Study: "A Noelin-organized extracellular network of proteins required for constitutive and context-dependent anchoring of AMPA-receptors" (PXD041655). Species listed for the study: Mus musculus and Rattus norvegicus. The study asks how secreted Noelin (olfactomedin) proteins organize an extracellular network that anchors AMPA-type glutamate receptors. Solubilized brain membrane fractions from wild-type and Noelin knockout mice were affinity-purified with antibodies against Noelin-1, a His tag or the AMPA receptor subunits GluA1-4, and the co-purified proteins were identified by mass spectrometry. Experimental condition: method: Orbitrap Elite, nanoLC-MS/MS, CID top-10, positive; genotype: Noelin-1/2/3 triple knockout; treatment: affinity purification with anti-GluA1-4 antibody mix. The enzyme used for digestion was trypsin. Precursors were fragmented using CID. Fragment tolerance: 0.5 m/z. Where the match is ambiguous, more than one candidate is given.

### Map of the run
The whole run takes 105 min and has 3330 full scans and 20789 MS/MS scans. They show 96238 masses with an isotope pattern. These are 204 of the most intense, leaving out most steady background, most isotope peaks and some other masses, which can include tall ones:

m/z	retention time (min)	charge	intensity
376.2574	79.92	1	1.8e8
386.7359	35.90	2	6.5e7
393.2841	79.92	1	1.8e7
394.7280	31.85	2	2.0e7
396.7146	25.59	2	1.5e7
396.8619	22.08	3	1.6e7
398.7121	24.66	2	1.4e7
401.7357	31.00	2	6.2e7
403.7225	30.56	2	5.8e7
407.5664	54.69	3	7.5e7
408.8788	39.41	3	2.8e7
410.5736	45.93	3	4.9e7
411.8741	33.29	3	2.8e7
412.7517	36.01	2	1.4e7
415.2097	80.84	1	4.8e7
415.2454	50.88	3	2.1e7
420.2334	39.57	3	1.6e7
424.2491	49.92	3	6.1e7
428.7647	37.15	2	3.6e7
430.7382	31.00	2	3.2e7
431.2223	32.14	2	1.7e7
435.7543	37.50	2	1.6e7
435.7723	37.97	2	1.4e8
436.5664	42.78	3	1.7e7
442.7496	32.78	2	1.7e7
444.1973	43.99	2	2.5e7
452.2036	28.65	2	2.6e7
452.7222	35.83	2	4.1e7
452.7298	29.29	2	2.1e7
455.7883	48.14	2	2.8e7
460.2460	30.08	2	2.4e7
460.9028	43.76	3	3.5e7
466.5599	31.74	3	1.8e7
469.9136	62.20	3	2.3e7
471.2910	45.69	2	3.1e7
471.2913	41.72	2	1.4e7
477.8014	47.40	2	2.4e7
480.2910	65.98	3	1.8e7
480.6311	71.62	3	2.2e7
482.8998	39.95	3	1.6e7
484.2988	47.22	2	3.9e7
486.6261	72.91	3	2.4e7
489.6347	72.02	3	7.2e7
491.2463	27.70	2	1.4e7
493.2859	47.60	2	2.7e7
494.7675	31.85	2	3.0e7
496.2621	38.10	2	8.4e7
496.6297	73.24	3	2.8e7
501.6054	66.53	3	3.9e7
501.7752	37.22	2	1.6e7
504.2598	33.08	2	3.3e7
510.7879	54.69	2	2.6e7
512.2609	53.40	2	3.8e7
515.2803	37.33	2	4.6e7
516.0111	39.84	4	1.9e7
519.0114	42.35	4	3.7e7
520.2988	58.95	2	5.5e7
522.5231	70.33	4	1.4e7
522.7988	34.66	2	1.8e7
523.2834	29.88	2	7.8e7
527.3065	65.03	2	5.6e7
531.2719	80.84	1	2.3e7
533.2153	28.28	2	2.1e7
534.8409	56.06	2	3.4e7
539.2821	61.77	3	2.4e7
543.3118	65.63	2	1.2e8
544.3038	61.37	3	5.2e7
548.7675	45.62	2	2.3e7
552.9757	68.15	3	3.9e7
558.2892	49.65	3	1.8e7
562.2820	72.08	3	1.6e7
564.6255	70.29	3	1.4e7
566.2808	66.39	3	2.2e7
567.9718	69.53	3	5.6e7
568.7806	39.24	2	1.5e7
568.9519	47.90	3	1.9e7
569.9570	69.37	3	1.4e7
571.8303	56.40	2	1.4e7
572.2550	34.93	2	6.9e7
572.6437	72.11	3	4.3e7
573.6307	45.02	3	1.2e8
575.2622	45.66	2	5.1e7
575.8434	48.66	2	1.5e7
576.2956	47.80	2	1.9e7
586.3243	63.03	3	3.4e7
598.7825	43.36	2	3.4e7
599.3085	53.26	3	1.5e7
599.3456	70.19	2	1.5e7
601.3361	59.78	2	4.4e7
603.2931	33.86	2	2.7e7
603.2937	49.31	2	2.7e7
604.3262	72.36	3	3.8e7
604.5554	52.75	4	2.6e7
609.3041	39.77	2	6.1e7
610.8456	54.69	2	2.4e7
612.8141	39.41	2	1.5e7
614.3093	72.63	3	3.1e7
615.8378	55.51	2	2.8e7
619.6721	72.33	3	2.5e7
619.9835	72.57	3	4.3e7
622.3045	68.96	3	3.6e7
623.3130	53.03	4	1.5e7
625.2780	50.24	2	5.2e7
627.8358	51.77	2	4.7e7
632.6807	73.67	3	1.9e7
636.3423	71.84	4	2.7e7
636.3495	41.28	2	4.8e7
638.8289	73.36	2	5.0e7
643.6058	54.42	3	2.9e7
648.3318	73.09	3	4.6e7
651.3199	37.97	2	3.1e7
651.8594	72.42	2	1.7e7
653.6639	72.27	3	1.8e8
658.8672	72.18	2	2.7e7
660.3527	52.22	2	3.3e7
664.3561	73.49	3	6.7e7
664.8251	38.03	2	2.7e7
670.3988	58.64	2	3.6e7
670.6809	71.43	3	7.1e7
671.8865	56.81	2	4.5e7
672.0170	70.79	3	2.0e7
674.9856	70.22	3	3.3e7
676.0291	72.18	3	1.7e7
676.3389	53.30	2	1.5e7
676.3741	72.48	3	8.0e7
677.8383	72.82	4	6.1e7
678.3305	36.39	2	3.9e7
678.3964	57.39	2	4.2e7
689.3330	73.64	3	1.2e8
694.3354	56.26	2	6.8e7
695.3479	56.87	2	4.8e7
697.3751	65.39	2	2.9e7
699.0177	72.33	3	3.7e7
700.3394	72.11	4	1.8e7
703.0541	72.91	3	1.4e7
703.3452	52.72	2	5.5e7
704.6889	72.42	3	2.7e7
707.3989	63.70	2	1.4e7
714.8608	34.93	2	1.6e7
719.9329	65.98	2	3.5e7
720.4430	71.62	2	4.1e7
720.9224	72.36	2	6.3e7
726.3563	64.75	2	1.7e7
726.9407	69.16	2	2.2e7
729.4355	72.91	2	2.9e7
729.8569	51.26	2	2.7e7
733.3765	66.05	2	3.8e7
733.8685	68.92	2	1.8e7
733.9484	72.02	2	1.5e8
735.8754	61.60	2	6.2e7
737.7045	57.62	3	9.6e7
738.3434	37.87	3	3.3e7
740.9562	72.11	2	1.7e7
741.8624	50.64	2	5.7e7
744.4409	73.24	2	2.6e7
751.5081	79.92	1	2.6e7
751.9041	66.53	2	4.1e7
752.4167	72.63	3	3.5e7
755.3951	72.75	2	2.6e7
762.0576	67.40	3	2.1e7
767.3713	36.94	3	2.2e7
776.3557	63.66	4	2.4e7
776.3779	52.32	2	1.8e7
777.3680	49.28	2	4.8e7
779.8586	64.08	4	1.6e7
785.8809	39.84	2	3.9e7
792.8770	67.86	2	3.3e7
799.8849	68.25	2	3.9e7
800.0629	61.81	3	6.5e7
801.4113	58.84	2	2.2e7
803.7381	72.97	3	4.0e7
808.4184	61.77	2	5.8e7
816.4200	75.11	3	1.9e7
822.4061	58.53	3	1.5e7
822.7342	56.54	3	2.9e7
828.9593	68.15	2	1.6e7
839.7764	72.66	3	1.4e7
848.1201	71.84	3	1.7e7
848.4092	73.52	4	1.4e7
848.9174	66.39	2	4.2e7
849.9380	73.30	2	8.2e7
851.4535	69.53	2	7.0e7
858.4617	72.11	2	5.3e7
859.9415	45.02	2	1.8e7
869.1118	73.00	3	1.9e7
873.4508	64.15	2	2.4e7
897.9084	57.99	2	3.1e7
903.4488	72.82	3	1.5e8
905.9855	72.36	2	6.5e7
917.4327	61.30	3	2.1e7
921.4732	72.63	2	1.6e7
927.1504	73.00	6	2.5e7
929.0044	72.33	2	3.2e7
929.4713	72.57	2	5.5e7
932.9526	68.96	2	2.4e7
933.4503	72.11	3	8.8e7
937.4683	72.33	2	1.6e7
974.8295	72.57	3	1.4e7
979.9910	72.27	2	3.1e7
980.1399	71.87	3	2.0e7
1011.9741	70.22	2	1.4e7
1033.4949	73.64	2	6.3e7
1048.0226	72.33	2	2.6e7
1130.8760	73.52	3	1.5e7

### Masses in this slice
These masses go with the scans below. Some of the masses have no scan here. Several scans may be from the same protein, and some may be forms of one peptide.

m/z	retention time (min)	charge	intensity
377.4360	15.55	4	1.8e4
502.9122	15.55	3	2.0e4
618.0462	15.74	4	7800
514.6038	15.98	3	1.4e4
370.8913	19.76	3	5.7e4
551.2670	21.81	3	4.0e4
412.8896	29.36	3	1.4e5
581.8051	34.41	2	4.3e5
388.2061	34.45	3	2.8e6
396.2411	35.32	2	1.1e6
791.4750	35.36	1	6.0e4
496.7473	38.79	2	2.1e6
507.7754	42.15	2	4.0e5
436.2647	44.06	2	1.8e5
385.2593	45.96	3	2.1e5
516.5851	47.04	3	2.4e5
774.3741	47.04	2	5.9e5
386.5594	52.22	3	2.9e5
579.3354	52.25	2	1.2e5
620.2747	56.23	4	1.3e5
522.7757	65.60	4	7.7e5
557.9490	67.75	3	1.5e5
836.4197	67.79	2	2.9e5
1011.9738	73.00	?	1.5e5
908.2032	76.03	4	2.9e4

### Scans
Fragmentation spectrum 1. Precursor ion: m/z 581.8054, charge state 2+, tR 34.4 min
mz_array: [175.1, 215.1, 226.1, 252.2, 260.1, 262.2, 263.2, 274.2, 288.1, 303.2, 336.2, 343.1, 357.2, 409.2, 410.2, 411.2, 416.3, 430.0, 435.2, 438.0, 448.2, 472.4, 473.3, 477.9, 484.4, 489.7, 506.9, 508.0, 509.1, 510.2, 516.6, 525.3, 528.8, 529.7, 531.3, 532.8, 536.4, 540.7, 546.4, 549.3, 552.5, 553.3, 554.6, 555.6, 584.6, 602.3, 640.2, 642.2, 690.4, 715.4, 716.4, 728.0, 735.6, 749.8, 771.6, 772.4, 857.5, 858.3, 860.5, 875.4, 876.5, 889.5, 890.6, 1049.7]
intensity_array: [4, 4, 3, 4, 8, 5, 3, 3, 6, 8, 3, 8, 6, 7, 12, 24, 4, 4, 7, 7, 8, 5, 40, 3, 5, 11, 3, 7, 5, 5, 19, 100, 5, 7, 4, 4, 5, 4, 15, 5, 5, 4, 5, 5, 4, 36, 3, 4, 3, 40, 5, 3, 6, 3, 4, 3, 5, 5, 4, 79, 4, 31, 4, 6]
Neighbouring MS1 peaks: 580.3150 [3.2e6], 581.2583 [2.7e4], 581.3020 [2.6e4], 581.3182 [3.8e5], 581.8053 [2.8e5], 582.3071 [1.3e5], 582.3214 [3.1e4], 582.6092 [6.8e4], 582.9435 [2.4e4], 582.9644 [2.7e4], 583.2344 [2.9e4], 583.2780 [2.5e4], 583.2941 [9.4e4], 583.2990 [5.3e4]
Call: IC[+71.0371]C[+57.0215]LEGLKR (confidence 0.90)
From: Voltage-dependent calcium channel gamma-8 subunit (Cacng8, Q8VHW2)
Fragment ions: 525.3 [y8^2], 875.4 [y7], 473.3 [y4], 715.4 [y6], 602.3 [y5], 260.1 [a2], 448.2 [b3], 303.2 [y2], 288.1 [b2], 716.4 [y6+i], 857.5 [y7-H2O], 876.5 [y7+i], 175.1 [y1], 416.3 [y3], 860.5 [b7], 690.4 [b5]

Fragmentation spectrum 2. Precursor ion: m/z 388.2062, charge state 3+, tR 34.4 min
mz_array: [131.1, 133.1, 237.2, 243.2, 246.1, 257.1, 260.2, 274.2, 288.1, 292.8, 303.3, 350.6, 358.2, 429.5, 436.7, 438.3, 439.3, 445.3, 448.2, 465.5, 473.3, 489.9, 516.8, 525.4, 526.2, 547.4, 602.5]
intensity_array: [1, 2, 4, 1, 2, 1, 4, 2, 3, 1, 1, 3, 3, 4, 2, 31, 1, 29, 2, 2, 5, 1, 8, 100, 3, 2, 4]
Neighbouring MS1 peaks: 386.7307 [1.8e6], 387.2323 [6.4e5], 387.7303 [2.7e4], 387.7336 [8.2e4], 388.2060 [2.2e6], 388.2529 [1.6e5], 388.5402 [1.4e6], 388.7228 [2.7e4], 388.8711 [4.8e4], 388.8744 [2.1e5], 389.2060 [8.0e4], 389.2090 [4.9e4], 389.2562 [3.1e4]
Same neutral mass as scan 1, at another charge and at about the same time. Recurring here: that scan's b2, b3, y4, y5 and y8^2.
Call: IC[+71.0371]C[+57.0215]LEGLKR (confidence 0.75)
From: Voltage-dependent calcium channel gamma-8 subunit (Cacng8, Q8VHW2), if the peptide is right
Fragment ions: 525.4 [y8^2], 438.3 [y7^2], 516.8 [y8-NH3^2 or y8-H2O^2], 473.3 [y4], 237.2 [y4^2], 602.5 [y5], 260.2 [a2], 358.2 [y6^2], 288.1 [b2], 448.2 [b3]

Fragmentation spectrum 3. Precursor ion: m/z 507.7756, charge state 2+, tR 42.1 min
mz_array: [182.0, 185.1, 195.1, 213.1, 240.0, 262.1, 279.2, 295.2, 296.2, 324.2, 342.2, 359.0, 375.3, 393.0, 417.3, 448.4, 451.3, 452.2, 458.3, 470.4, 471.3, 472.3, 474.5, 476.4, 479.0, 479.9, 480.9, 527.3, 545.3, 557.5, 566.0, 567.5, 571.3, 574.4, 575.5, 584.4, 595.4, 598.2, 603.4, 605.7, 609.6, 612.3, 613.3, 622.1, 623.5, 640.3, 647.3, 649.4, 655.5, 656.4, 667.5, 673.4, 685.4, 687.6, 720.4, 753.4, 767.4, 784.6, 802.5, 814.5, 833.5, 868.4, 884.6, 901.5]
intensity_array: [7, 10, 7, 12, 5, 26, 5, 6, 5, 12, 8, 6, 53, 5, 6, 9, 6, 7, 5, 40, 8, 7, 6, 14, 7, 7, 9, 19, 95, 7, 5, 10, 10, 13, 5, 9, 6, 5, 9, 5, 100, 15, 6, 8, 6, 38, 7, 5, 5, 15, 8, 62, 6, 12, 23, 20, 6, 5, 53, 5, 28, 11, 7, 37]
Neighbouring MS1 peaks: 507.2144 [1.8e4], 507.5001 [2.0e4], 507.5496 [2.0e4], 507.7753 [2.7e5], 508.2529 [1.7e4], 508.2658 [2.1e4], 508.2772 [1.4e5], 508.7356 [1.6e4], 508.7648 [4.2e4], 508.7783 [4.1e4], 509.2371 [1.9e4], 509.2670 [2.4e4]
Call: [+27.9949]-EAVAAGLLDK (confidence 0.85)
From: Microtubule-actin cross-linking factor 1, isoforms 1/2/3/4 (Macf1, Q9QXZ0)
Fragment ions: 545.3 [y5], 375.3 [y3], 470.4 [b5 or y4-H2O], 640.3 [b7], 262.1 [y2], 753.4 [b8], 527.3 [b6], 868.4 [b9], 452.2 [b5-H2O]

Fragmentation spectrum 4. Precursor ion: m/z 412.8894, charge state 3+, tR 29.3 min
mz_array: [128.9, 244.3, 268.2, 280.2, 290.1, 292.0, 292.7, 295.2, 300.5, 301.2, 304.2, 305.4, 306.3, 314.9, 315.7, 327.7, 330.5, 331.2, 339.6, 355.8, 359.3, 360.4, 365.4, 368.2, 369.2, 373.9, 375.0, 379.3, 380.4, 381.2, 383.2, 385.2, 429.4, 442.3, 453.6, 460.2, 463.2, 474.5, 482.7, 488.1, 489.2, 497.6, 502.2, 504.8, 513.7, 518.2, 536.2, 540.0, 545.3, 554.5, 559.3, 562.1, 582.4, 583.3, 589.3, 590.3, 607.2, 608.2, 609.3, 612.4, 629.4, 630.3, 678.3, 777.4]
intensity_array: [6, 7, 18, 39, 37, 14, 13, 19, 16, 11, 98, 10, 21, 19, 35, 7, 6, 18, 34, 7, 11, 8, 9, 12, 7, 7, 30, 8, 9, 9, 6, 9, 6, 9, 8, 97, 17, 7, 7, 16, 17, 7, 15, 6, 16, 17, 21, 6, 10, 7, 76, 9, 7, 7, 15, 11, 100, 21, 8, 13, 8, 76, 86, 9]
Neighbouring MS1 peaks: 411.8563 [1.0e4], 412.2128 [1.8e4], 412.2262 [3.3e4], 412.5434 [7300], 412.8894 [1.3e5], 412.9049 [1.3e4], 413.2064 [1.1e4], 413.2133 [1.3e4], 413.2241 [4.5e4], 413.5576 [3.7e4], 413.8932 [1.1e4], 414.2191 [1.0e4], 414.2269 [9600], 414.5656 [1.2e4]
Call: EVT[-18.0106]HSAAVEALK (confidence 0.65); or E[-18.0106]VTHSAAVEALK (confidence 0.20)
From: Disks large homolog 4 (Dlg4, Q62108)
Fragment ions, taking the likeliest candidate: 607.2 [b6], 304.2 [b6^2], 460.2 [y4], 678.3 [b7], 630.3 [y6], 559.3 [y5], 280.2 [y5^2], 315.7 [y6^2], 339.6 [b7^2], 536.2 [b5], 608.2 [b6+i], 295.2 [b6-H2O^2], 331.2 [y3], 489.2 [b10^2], 518.2 [b5-H2O], 463.2 [y9^2], 777.4 [b8], 453.6 [b9^2], 554.5 [y11^2], 504.8 [y10^2]

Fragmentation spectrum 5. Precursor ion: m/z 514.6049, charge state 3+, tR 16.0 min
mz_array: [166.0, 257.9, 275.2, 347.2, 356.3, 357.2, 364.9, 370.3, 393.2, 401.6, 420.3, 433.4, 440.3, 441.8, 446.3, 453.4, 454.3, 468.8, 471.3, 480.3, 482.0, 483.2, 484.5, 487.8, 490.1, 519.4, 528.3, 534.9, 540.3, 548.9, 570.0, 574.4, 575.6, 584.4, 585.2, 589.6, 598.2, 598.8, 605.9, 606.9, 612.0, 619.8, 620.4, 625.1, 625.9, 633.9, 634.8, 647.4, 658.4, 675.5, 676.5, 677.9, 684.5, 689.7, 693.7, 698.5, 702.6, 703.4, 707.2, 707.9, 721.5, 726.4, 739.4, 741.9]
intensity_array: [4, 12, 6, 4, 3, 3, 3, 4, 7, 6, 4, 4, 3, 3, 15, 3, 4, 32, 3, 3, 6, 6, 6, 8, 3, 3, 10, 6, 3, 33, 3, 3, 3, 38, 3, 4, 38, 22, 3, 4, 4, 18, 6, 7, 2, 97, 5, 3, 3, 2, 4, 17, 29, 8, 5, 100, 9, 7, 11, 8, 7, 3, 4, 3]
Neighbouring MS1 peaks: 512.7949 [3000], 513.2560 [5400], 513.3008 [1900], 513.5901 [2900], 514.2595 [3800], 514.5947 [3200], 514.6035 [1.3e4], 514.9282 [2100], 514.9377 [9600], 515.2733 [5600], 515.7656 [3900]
Call: RAERPETQGAVAEK (confidence 0.99)
From: Ras and Rab interactor 1 (Rin1, Q921Q7)
Fragment ions: 698.5 [b13^2], 633.9 [b12^2], 598.2 [b11^2], 584.4 [y11-H2O^2], 548.9 [b10^2], 684.5 [y13-H2O^2 or y7-H2O], 446.3 [y4], 702.6 [y7], 739.4 [b6], 347.2 [y3], 357.2 [b3], 574.4 [y6]

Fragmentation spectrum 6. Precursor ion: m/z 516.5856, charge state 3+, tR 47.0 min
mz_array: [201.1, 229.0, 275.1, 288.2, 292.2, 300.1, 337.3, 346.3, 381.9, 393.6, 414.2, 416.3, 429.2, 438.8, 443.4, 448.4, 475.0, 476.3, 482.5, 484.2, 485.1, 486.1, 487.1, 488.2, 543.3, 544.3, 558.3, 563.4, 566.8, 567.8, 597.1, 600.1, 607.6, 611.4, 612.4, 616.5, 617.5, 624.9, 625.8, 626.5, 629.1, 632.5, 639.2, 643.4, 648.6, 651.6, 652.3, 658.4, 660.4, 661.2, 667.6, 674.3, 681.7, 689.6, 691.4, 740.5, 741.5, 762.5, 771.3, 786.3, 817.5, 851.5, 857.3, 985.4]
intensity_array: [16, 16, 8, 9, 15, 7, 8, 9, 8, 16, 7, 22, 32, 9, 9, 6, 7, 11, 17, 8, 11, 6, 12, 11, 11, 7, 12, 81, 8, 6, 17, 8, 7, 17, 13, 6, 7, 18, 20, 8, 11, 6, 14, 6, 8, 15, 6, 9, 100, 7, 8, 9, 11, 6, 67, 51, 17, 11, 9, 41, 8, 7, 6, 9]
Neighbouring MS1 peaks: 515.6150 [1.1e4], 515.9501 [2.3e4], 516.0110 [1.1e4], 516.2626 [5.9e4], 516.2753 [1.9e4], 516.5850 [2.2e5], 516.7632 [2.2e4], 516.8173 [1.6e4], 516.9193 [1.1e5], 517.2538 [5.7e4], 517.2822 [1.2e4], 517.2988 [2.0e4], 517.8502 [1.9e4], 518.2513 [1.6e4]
Call: DIANENEAQFQIR (confidence 0.99)
From: AP-1 complex subunit beta-1 (Ap1b1, O35643)
Fragment ions: 660.4 [y11^2], 563.4 [y4], 691.4 [y5], 786.3 [b7], 429.2 [b8^2], 416.3 [y3], 624.9 [y10^2], 229.0 [b2], 201.1 [a2], 393.6 [b7^2], 543.3 [b5], 762.5 [y6], 985.4 [b9], 288.2 [y2], 346.3 [y5^2], 566.8 [b10^2], 484.2 [b9-H2O^2], 381.9 [y6^2], 414.2 [b4], 300.1 [b3], 857.3 [b8]

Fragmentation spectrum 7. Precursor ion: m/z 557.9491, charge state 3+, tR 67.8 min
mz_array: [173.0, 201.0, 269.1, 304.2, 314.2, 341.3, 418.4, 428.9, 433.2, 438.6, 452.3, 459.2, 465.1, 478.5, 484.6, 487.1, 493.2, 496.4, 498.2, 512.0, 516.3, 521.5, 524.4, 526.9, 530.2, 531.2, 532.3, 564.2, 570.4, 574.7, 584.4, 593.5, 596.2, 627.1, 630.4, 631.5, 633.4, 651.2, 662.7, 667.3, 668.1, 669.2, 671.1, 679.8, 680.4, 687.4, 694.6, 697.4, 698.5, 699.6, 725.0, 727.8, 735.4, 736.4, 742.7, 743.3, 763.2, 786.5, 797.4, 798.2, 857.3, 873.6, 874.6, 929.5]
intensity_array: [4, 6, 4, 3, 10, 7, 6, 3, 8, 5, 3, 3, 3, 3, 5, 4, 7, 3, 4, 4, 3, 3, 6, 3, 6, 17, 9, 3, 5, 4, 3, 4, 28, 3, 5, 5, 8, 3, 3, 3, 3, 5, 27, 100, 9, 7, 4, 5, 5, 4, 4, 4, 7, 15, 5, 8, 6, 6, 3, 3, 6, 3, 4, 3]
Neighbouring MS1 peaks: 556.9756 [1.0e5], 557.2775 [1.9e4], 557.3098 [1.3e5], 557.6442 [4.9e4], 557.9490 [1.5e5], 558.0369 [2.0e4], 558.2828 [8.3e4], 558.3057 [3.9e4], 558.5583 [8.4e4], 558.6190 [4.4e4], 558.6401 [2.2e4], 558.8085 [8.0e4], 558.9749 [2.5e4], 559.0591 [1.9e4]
Call: SLIPLYQNFYEER (confidence 0.99)
From: Ral GTPase-activating protein subunit alpha-1 (Ralgapa1, Q6GYP7)
Fragment ions: 679.8 [y10^2], 596.2 [y4], 671.1 [y10-H2O^2 or y10-NH3^2], 736.4 [y11^2], 314.2 [b3], 743.3 [y5], 433.2 [y3], 493.2 [y7^2], 687.4 [b6], 201.0 [b2], 857.3 [y6], 574.7 [y8^2], 304.2 [y2], 929.5 [b8]

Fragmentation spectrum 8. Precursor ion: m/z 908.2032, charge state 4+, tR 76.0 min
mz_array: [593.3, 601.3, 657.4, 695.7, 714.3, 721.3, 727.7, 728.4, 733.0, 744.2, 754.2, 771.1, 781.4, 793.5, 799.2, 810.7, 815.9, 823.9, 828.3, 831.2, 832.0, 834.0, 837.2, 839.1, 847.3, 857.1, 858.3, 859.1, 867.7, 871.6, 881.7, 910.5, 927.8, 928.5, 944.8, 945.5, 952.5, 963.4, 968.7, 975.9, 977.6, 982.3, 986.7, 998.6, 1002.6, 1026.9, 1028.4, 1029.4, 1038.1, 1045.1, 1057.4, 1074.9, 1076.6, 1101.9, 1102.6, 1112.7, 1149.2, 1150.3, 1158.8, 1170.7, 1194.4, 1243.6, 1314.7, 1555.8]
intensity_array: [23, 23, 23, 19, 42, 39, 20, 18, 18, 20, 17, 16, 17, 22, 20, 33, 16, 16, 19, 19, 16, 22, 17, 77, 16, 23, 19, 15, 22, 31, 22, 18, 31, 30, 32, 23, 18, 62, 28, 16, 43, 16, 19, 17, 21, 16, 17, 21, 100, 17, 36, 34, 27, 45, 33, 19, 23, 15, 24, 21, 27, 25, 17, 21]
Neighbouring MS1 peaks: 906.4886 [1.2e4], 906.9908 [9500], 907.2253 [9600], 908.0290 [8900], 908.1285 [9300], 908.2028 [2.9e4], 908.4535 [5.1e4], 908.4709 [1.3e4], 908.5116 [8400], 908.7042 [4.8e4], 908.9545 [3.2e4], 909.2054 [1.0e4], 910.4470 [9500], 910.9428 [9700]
Call: ALNDAATAAEEGEALQWIVGTEVDVINQQLADFK (confidence 0.99)
From: Microtubule-actin cross-linking factor 1, isoforms 1/2/3/4 (Macf1, Q9QXZ0)
Fragment ions: 1038.1 [y18^2], 839.1 [y15^2], 963.4 [y8], 1101.9 [y19^2], 977.6 [b19^2], 721.3 [y6], 1057.4 [b11], 810.7 [y14^2], 944.8 [y17^2], 871.6 [b17^2], 927.8 [b18^2], 928.5 [b10], 968.7 [b19-H2O^2], 1076.6 [y9], 1194.4 [y21^2], 1243.6 [b13], 1158.8 [y20^2], 657.4 [b7], 593.3 [y5], 1170.7 [b23^2], 1555.8 [b16], 799.2 [b9], 728.4 [b8], 910.5 [b10-H2O], 781.4 [b9-H2O], 1314.7 [b14]

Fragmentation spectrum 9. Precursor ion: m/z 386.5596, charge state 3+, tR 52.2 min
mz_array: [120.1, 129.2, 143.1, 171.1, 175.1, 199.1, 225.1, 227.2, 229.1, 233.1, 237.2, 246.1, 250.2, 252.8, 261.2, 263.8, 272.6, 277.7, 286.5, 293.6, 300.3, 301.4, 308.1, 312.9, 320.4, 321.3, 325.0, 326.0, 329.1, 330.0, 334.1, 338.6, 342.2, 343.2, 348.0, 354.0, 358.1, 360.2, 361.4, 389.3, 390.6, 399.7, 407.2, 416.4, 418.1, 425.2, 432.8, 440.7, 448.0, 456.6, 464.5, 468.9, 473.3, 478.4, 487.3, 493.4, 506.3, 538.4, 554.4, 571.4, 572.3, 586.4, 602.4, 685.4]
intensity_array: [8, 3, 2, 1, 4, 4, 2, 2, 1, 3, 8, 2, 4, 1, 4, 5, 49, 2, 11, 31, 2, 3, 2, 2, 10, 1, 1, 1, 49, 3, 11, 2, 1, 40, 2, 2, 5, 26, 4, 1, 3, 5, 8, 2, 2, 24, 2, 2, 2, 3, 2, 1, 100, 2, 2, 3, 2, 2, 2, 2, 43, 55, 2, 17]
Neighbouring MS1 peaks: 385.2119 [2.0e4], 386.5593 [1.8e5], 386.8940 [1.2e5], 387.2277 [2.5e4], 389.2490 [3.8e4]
Call: SHSIFLINVK (confidence 0.90); or KGTEGVLGLQR (confidence 0.05)
Fragment ions, taking the likeliest candidate: 473.3 [y4], 586.4 [y5], 572.3 [b5], 343.2 [b6^2], 293.6 [y5^2], 360.2 [y3], 425.2 [b4], 685.4 [b6], 286.5 [b5^2], 334.1 [b6-H2O^2], 237.2 [y4^2], 120.1 [imm F], 407.2 [b4-H2O], 399.7 [b7^2], 129.2 [y1-H2O], 246.1 [y2]

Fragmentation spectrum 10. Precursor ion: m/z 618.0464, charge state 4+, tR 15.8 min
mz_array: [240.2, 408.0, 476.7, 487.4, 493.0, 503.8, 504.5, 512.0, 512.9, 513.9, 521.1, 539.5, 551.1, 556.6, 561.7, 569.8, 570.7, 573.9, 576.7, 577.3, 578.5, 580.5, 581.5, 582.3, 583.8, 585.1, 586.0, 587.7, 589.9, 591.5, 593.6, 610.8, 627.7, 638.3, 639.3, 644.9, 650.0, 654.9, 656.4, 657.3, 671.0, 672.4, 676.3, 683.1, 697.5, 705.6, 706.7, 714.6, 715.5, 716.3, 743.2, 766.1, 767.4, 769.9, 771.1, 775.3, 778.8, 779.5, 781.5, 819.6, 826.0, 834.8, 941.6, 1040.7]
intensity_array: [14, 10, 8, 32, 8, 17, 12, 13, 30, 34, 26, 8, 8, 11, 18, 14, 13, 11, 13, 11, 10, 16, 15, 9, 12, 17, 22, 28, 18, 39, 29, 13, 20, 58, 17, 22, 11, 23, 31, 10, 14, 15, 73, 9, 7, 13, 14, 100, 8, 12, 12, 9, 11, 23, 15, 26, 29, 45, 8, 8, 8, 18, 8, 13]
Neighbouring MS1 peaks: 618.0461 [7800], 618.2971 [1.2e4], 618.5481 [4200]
Call: EGEKPDEKESGDKPEAQKPNEK (confidence 0.99)
From: Hypoxia up-regulated protein 1 (Hyou1, Q9JKR6)
Fragment ions: 714.6 [y13^2], 676.3 [y18^3], 638.3 [b6-H2O], 487.4 [y4], 656.4 [b6], 778.8 [y14^2], 639.3 [b6-H2O+i], 671.0 [y12^2], 1040.7 [b19^2 or y9], 743.2 [y6], 767.4 [b7-H2O], 657.3 [b6+i]

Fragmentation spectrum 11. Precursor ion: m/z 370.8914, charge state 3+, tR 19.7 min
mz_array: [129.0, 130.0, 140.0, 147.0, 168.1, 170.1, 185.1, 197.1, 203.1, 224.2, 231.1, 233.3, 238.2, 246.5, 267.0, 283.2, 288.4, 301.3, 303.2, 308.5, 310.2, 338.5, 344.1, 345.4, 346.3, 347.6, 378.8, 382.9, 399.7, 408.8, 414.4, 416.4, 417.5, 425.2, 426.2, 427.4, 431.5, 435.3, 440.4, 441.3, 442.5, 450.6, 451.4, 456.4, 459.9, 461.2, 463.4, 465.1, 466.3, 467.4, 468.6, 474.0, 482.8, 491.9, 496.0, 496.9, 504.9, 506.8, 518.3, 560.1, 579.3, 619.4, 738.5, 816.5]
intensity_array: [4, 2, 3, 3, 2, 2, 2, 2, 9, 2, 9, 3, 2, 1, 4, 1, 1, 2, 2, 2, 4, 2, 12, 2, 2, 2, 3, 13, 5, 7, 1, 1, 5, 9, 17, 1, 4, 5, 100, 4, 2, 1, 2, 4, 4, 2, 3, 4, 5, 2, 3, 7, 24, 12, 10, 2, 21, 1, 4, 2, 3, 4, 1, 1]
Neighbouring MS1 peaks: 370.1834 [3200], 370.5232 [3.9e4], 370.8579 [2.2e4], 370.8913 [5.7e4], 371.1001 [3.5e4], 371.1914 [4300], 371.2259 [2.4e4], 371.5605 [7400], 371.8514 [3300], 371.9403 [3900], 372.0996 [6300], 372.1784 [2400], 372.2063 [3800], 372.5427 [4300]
Call: KLLHTGNSLK (confidence 0.90); or KLLHTGNSIK (confidence 0.10)
From: Ral GTPase-activating protein subunit alpha-1 (Ralgapa1, Q6GYP7) (or a close relative)
Fragment ions, taking the likeliest candidate: 482.8 [b9^2 or y9-H2O^2], 426.2 [b8^2 or y8-H2O^2], 382.9 [b7^2], 491.9 [y9^2], 231.1 [y4^2], 435.3 [y8^2], 310.2 [y6^2], 619.4 [y6], 518.3 [y5], 129.0 [y1-H2O], 378.8 [y7^2], 147.0 [y1], 224.2 [b2-H2O]

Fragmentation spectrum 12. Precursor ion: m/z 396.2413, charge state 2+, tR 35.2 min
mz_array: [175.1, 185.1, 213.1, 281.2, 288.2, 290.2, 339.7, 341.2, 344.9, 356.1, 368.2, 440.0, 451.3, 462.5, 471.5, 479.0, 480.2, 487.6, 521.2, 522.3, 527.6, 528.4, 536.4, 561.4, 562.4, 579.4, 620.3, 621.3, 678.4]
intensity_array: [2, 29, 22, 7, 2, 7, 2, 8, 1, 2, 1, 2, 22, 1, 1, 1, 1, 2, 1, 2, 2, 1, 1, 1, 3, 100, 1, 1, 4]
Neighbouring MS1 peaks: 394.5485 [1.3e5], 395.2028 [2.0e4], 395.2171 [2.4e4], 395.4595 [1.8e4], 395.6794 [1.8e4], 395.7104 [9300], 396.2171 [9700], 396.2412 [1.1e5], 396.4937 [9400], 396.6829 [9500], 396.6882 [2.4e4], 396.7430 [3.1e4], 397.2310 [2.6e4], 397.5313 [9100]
Call: LVGFSIR (confidence 0.98)
From: Dedicator of cytokinesis 2 (Dock2, A0A8I5ZRT6, Rattus norvegicus)
Fragment ions: 579.4 [y5], 185.1 [a2], 213.1 [b2], 281.2 [y5-H2O^2], 290.2 [y5^2], 678.4 [y6], 562.4 [y5-NH3], 288.2 [y2], 339.7 [y6^2], 175.1 [y1]

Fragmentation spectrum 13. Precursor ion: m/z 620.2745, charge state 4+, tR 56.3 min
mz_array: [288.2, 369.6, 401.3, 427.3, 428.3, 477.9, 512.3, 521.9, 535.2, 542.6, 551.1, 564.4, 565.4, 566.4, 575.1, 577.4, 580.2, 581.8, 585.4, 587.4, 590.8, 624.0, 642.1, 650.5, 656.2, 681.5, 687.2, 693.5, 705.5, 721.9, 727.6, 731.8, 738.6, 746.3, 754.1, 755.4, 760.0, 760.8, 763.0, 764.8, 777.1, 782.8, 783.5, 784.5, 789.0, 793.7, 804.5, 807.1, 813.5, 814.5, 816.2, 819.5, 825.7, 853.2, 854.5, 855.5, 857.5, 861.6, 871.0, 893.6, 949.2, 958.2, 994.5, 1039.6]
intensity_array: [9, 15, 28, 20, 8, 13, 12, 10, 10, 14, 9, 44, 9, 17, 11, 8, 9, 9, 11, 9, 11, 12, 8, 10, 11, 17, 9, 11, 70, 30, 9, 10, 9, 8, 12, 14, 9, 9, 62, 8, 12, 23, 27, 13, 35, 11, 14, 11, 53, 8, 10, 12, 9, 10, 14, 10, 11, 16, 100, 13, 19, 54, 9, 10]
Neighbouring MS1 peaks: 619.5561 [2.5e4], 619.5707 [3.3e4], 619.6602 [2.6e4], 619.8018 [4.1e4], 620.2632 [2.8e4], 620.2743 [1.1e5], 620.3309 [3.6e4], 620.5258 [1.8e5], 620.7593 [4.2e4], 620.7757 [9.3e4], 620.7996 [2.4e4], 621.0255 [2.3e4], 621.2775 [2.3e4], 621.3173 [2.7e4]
Call: INHFPEDTDYDHDS[+27.9949]AEYLLR (confidence 0.85)
From: Voltage-dependent calcium channel gamma-8 subunit (Cacng8, Q8VHW2)
Fragment ions: 871.0 [y14^2], 705.5 [y11^2], 763.0 [y12^2], 958.2 [b16^2], 813.5 [y13^2], 564.4 [y4], 789.0 [y19^3], 401.3 [y3], 427.3 [b7^2], 477.9 [b8^2], 893.6 [b15^2], 624.0 [y10^2 or y15^3], 512.3 [b4], 693.5 [y5], 1039.6 [b17^2], 535.2 [b9^2], 565.4 [y4+i], 288.2 [y2], 994.5 [y8]

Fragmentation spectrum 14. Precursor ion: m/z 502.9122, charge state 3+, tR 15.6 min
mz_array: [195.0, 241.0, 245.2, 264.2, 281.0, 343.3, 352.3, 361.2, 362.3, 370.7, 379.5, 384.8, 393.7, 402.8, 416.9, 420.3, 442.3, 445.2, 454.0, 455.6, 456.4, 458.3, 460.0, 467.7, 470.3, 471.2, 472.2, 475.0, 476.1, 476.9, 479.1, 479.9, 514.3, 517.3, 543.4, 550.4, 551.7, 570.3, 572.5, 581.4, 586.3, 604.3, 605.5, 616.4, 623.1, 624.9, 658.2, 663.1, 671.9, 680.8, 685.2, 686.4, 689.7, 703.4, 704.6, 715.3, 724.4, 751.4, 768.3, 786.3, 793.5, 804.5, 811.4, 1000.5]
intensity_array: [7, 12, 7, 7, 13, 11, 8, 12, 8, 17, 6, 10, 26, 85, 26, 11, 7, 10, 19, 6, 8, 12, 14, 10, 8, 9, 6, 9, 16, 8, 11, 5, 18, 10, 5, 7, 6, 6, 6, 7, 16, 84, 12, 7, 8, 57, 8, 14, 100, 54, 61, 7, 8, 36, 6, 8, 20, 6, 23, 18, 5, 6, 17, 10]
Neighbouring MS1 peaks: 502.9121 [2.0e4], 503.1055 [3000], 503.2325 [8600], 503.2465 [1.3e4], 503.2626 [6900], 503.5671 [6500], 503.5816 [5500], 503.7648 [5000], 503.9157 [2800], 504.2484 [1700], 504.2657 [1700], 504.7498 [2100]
Call: EESKNDTVDKVDK (confidence 0.99)
From: Ral GTPase-activating protein subunit alpha-1 (Ralgapa1, Q6GYP7)
Fragment ions: 671.9 [b12-H2O^2], 402.8 [y7^2 or b7^2], 604.3 [y5], 685.2 [b6-H2O], 624.9 [y11^2], 680.8 [b12^2], 703.4 [y6], 393.7 [b7-H2O^2 or y7-H2O^2], 786.3 [b7-H2O or y7-H2O], 586.3 [y5-H2O], 460.0 [y12^3 or y8^2], 605.5 [y5+i], 361.2 [y3], 517.3 [y9^2], 352.3 [y6^2 or b6^2], 689.7 [y12^2], 686.4 [b6-H2O+i], 581.4 [y10^2], 570.3 [b5-H2O], 704.6 [y6+i]

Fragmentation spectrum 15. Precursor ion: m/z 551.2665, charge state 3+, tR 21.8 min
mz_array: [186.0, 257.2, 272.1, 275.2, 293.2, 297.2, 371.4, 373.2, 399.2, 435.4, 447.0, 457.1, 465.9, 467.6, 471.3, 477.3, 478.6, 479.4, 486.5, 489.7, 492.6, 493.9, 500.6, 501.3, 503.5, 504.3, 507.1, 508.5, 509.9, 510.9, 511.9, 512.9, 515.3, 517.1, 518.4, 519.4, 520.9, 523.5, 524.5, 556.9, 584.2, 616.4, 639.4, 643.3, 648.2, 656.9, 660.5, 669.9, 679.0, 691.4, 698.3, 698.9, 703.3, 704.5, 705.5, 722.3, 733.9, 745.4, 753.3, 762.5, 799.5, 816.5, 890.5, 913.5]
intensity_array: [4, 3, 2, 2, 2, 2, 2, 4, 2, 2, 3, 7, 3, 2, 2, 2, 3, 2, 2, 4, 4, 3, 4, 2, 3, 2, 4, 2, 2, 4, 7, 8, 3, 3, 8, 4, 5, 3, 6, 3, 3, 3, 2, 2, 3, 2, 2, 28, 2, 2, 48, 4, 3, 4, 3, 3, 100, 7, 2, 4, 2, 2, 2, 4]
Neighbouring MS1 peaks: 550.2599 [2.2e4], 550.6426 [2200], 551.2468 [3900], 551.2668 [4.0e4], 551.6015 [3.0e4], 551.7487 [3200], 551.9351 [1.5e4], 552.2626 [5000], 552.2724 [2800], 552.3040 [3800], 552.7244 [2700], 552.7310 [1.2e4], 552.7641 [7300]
Call: GQAGPEGAAPAPEEDKK (confidence 0.99)
From: Hypoxia up-regulated protein 1 (Hyou1, Q9JKR6)
Fragment ions: 733.9 [y15^2], 698.3 [y14^2], 669.9 [y13^2], 745.4 [y6], 913.5 [y8], 186.0 [b2], 556.9 [y11^2], 275.2 [y2]

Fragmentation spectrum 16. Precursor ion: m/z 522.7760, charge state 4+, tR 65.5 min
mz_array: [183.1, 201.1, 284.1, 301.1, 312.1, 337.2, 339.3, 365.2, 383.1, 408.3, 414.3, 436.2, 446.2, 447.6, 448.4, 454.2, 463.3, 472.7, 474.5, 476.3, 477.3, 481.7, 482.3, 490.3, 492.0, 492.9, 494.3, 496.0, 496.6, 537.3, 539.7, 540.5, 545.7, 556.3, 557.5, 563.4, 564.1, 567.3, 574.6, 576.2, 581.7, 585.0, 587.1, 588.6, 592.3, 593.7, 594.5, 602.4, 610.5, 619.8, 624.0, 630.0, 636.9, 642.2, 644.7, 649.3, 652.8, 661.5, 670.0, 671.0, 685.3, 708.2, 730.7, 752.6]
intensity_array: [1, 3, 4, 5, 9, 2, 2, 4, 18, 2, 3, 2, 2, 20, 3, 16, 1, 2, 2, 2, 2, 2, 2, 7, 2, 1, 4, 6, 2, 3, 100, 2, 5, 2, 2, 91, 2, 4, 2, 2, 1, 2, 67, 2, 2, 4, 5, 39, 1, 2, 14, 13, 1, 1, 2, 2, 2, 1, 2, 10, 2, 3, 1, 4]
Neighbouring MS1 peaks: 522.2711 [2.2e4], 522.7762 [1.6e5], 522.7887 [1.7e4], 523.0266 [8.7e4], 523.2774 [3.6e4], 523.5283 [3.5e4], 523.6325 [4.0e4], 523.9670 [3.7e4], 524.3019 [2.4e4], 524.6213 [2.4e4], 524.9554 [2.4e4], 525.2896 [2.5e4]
Call: not identified

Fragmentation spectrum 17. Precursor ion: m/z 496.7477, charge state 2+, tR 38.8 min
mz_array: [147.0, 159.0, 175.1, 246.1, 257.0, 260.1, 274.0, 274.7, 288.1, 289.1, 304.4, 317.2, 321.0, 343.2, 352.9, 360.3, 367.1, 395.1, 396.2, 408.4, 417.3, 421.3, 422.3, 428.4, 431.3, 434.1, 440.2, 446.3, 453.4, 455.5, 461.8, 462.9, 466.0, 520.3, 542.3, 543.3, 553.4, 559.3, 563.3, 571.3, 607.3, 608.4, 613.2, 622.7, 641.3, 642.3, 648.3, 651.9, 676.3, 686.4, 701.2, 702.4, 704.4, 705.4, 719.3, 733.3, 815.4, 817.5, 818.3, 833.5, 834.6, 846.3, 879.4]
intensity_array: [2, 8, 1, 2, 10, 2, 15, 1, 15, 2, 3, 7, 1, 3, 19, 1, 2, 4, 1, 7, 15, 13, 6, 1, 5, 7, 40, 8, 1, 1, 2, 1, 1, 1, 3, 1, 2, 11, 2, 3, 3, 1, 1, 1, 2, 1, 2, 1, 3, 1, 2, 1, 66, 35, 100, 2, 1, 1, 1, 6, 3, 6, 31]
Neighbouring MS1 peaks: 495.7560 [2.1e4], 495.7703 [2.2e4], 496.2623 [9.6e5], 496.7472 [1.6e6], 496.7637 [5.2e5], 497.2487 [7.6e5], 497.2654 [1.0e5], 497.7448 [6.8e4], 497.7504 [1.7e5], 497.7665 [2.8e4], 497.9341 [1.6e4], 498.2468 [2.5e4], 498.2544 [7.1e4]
Call: IC[+57.0215]C[+57.0215]LEGLK (confidence 0.99)
From: Voltage-dependent calcium channel gamma-8 subunit (Cacng8, Q8VHW2)
Fragment ions: 719.3 [y6], 440.2 [y7^2], 879.4 [y7], 274.0 [b2], 559.3 [y5], 257.0 [b2-NH3], 446.3 [y4], 317.2 [y3], 434.1 [b3], 846.3 [b7], 431.3 [y7-H2O^2], 542.3 [y5-NH3], 676.3 [b5], 246.1 [a2], 543.3 [y5-NH3+i]

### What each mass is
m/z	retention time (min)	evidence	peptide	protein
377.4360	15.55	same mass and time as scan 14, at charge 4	EESKNDTVDKVDK	Ralgapa1
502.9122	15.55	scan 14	EESKNDTVDKVDK	Ralgapa1
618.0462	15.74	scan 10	EGEKPDEKESGDKPEAQKPNEK	Hyou1
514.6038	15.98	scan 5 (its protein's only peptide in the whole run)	RAERPETQGAVAEK	Rin1 (rests on one peptide)
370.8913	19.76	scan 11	KLLHTGNSLK	Ralgapa1 (or a close relative)
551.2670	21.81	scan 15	GQAGPEGAAPAPEEDKK	Hyou1
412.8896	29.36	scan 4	EVT[-18.0106]HSAAVEALK (site uncertain)	Dlg4
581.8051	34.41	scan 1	IC[+71.0371]C[+57.0215]LEGLKR	Cacng8
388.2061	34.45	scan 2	IC[+71.0371]C[+57.0215]LEGLKR (uncertain)	Cacng8, if the peptide is right
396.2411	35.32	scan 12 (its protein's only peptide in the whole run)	LVGFSIR	Dock2 (rests on one peptide)
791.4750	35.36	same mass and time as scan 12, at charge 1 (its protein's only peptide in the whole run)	LVGFSIR	Dock2 (rests on one peptide)
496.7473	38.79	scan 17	IC[+57.0215]C[+57.0215]LEGLK	Cacng8
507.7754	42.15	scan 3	[+27.9949]-EAVAAGLLDK	Macf1
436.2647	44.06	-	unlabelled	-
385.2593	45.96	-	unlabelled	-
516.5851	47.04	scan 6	DIANENEAQFQIR	Ap1b1
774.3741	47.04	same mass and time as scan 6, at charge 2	DIANENEAQFQIR	Ap1b1
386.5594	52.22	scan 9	SHSIFLINVK	-
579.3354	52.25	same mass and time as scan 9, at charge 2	SHSIFLINVK	-
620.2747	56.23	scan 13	INHFPEDTDYDHDS[+27.9949]AEYLLR	Cacng8
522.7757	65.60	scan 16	unlabelled	-
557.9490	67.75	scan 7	SLIPLYQNFYEER	Ralgapa1
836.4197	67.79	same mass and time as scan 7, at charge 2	SLIPLYQNFYEER	Ralgapa1
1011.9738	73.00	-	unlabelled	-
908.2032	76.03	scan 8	ALNDAATAAEEGEALQWIVGTEVDVINQQLADFK	Macf1

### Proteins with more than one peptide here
- Scans 1, 13 and 17: 3 peptides of Voltage-dependent calcium channel gamma-8 subunit (Cacng8, Q8VHW2). These scans cover residues 89-97 and 103-122 of its 423 residues. Scan 2 may belong here too.
- Scans 3 and 8: 2 peptides of Microtubule-actin cross-linking factor 1, isoforms 1/2/3/4 (Macf1, Q9QXZ0). These scans cover residues 2376-2385 and 5203-5236 of its 7354 residues.
- Scans 7, 11 and 14: 3 peptides of Ral GTPase-activating protein subunit alpha-1 (Ralgapa1, Q6GYP7). These scans cover residues 114-123, 347-359 and 1984-1996 of its 2035 residues. 1 of the peptides could also come from a close relative.
- Scans 10 and 15: 2 peptides of Hypoxia up-regulated protein 1 (Hyou1, Q9JKR6). These scans cover residues 648-686 of its 999 residues.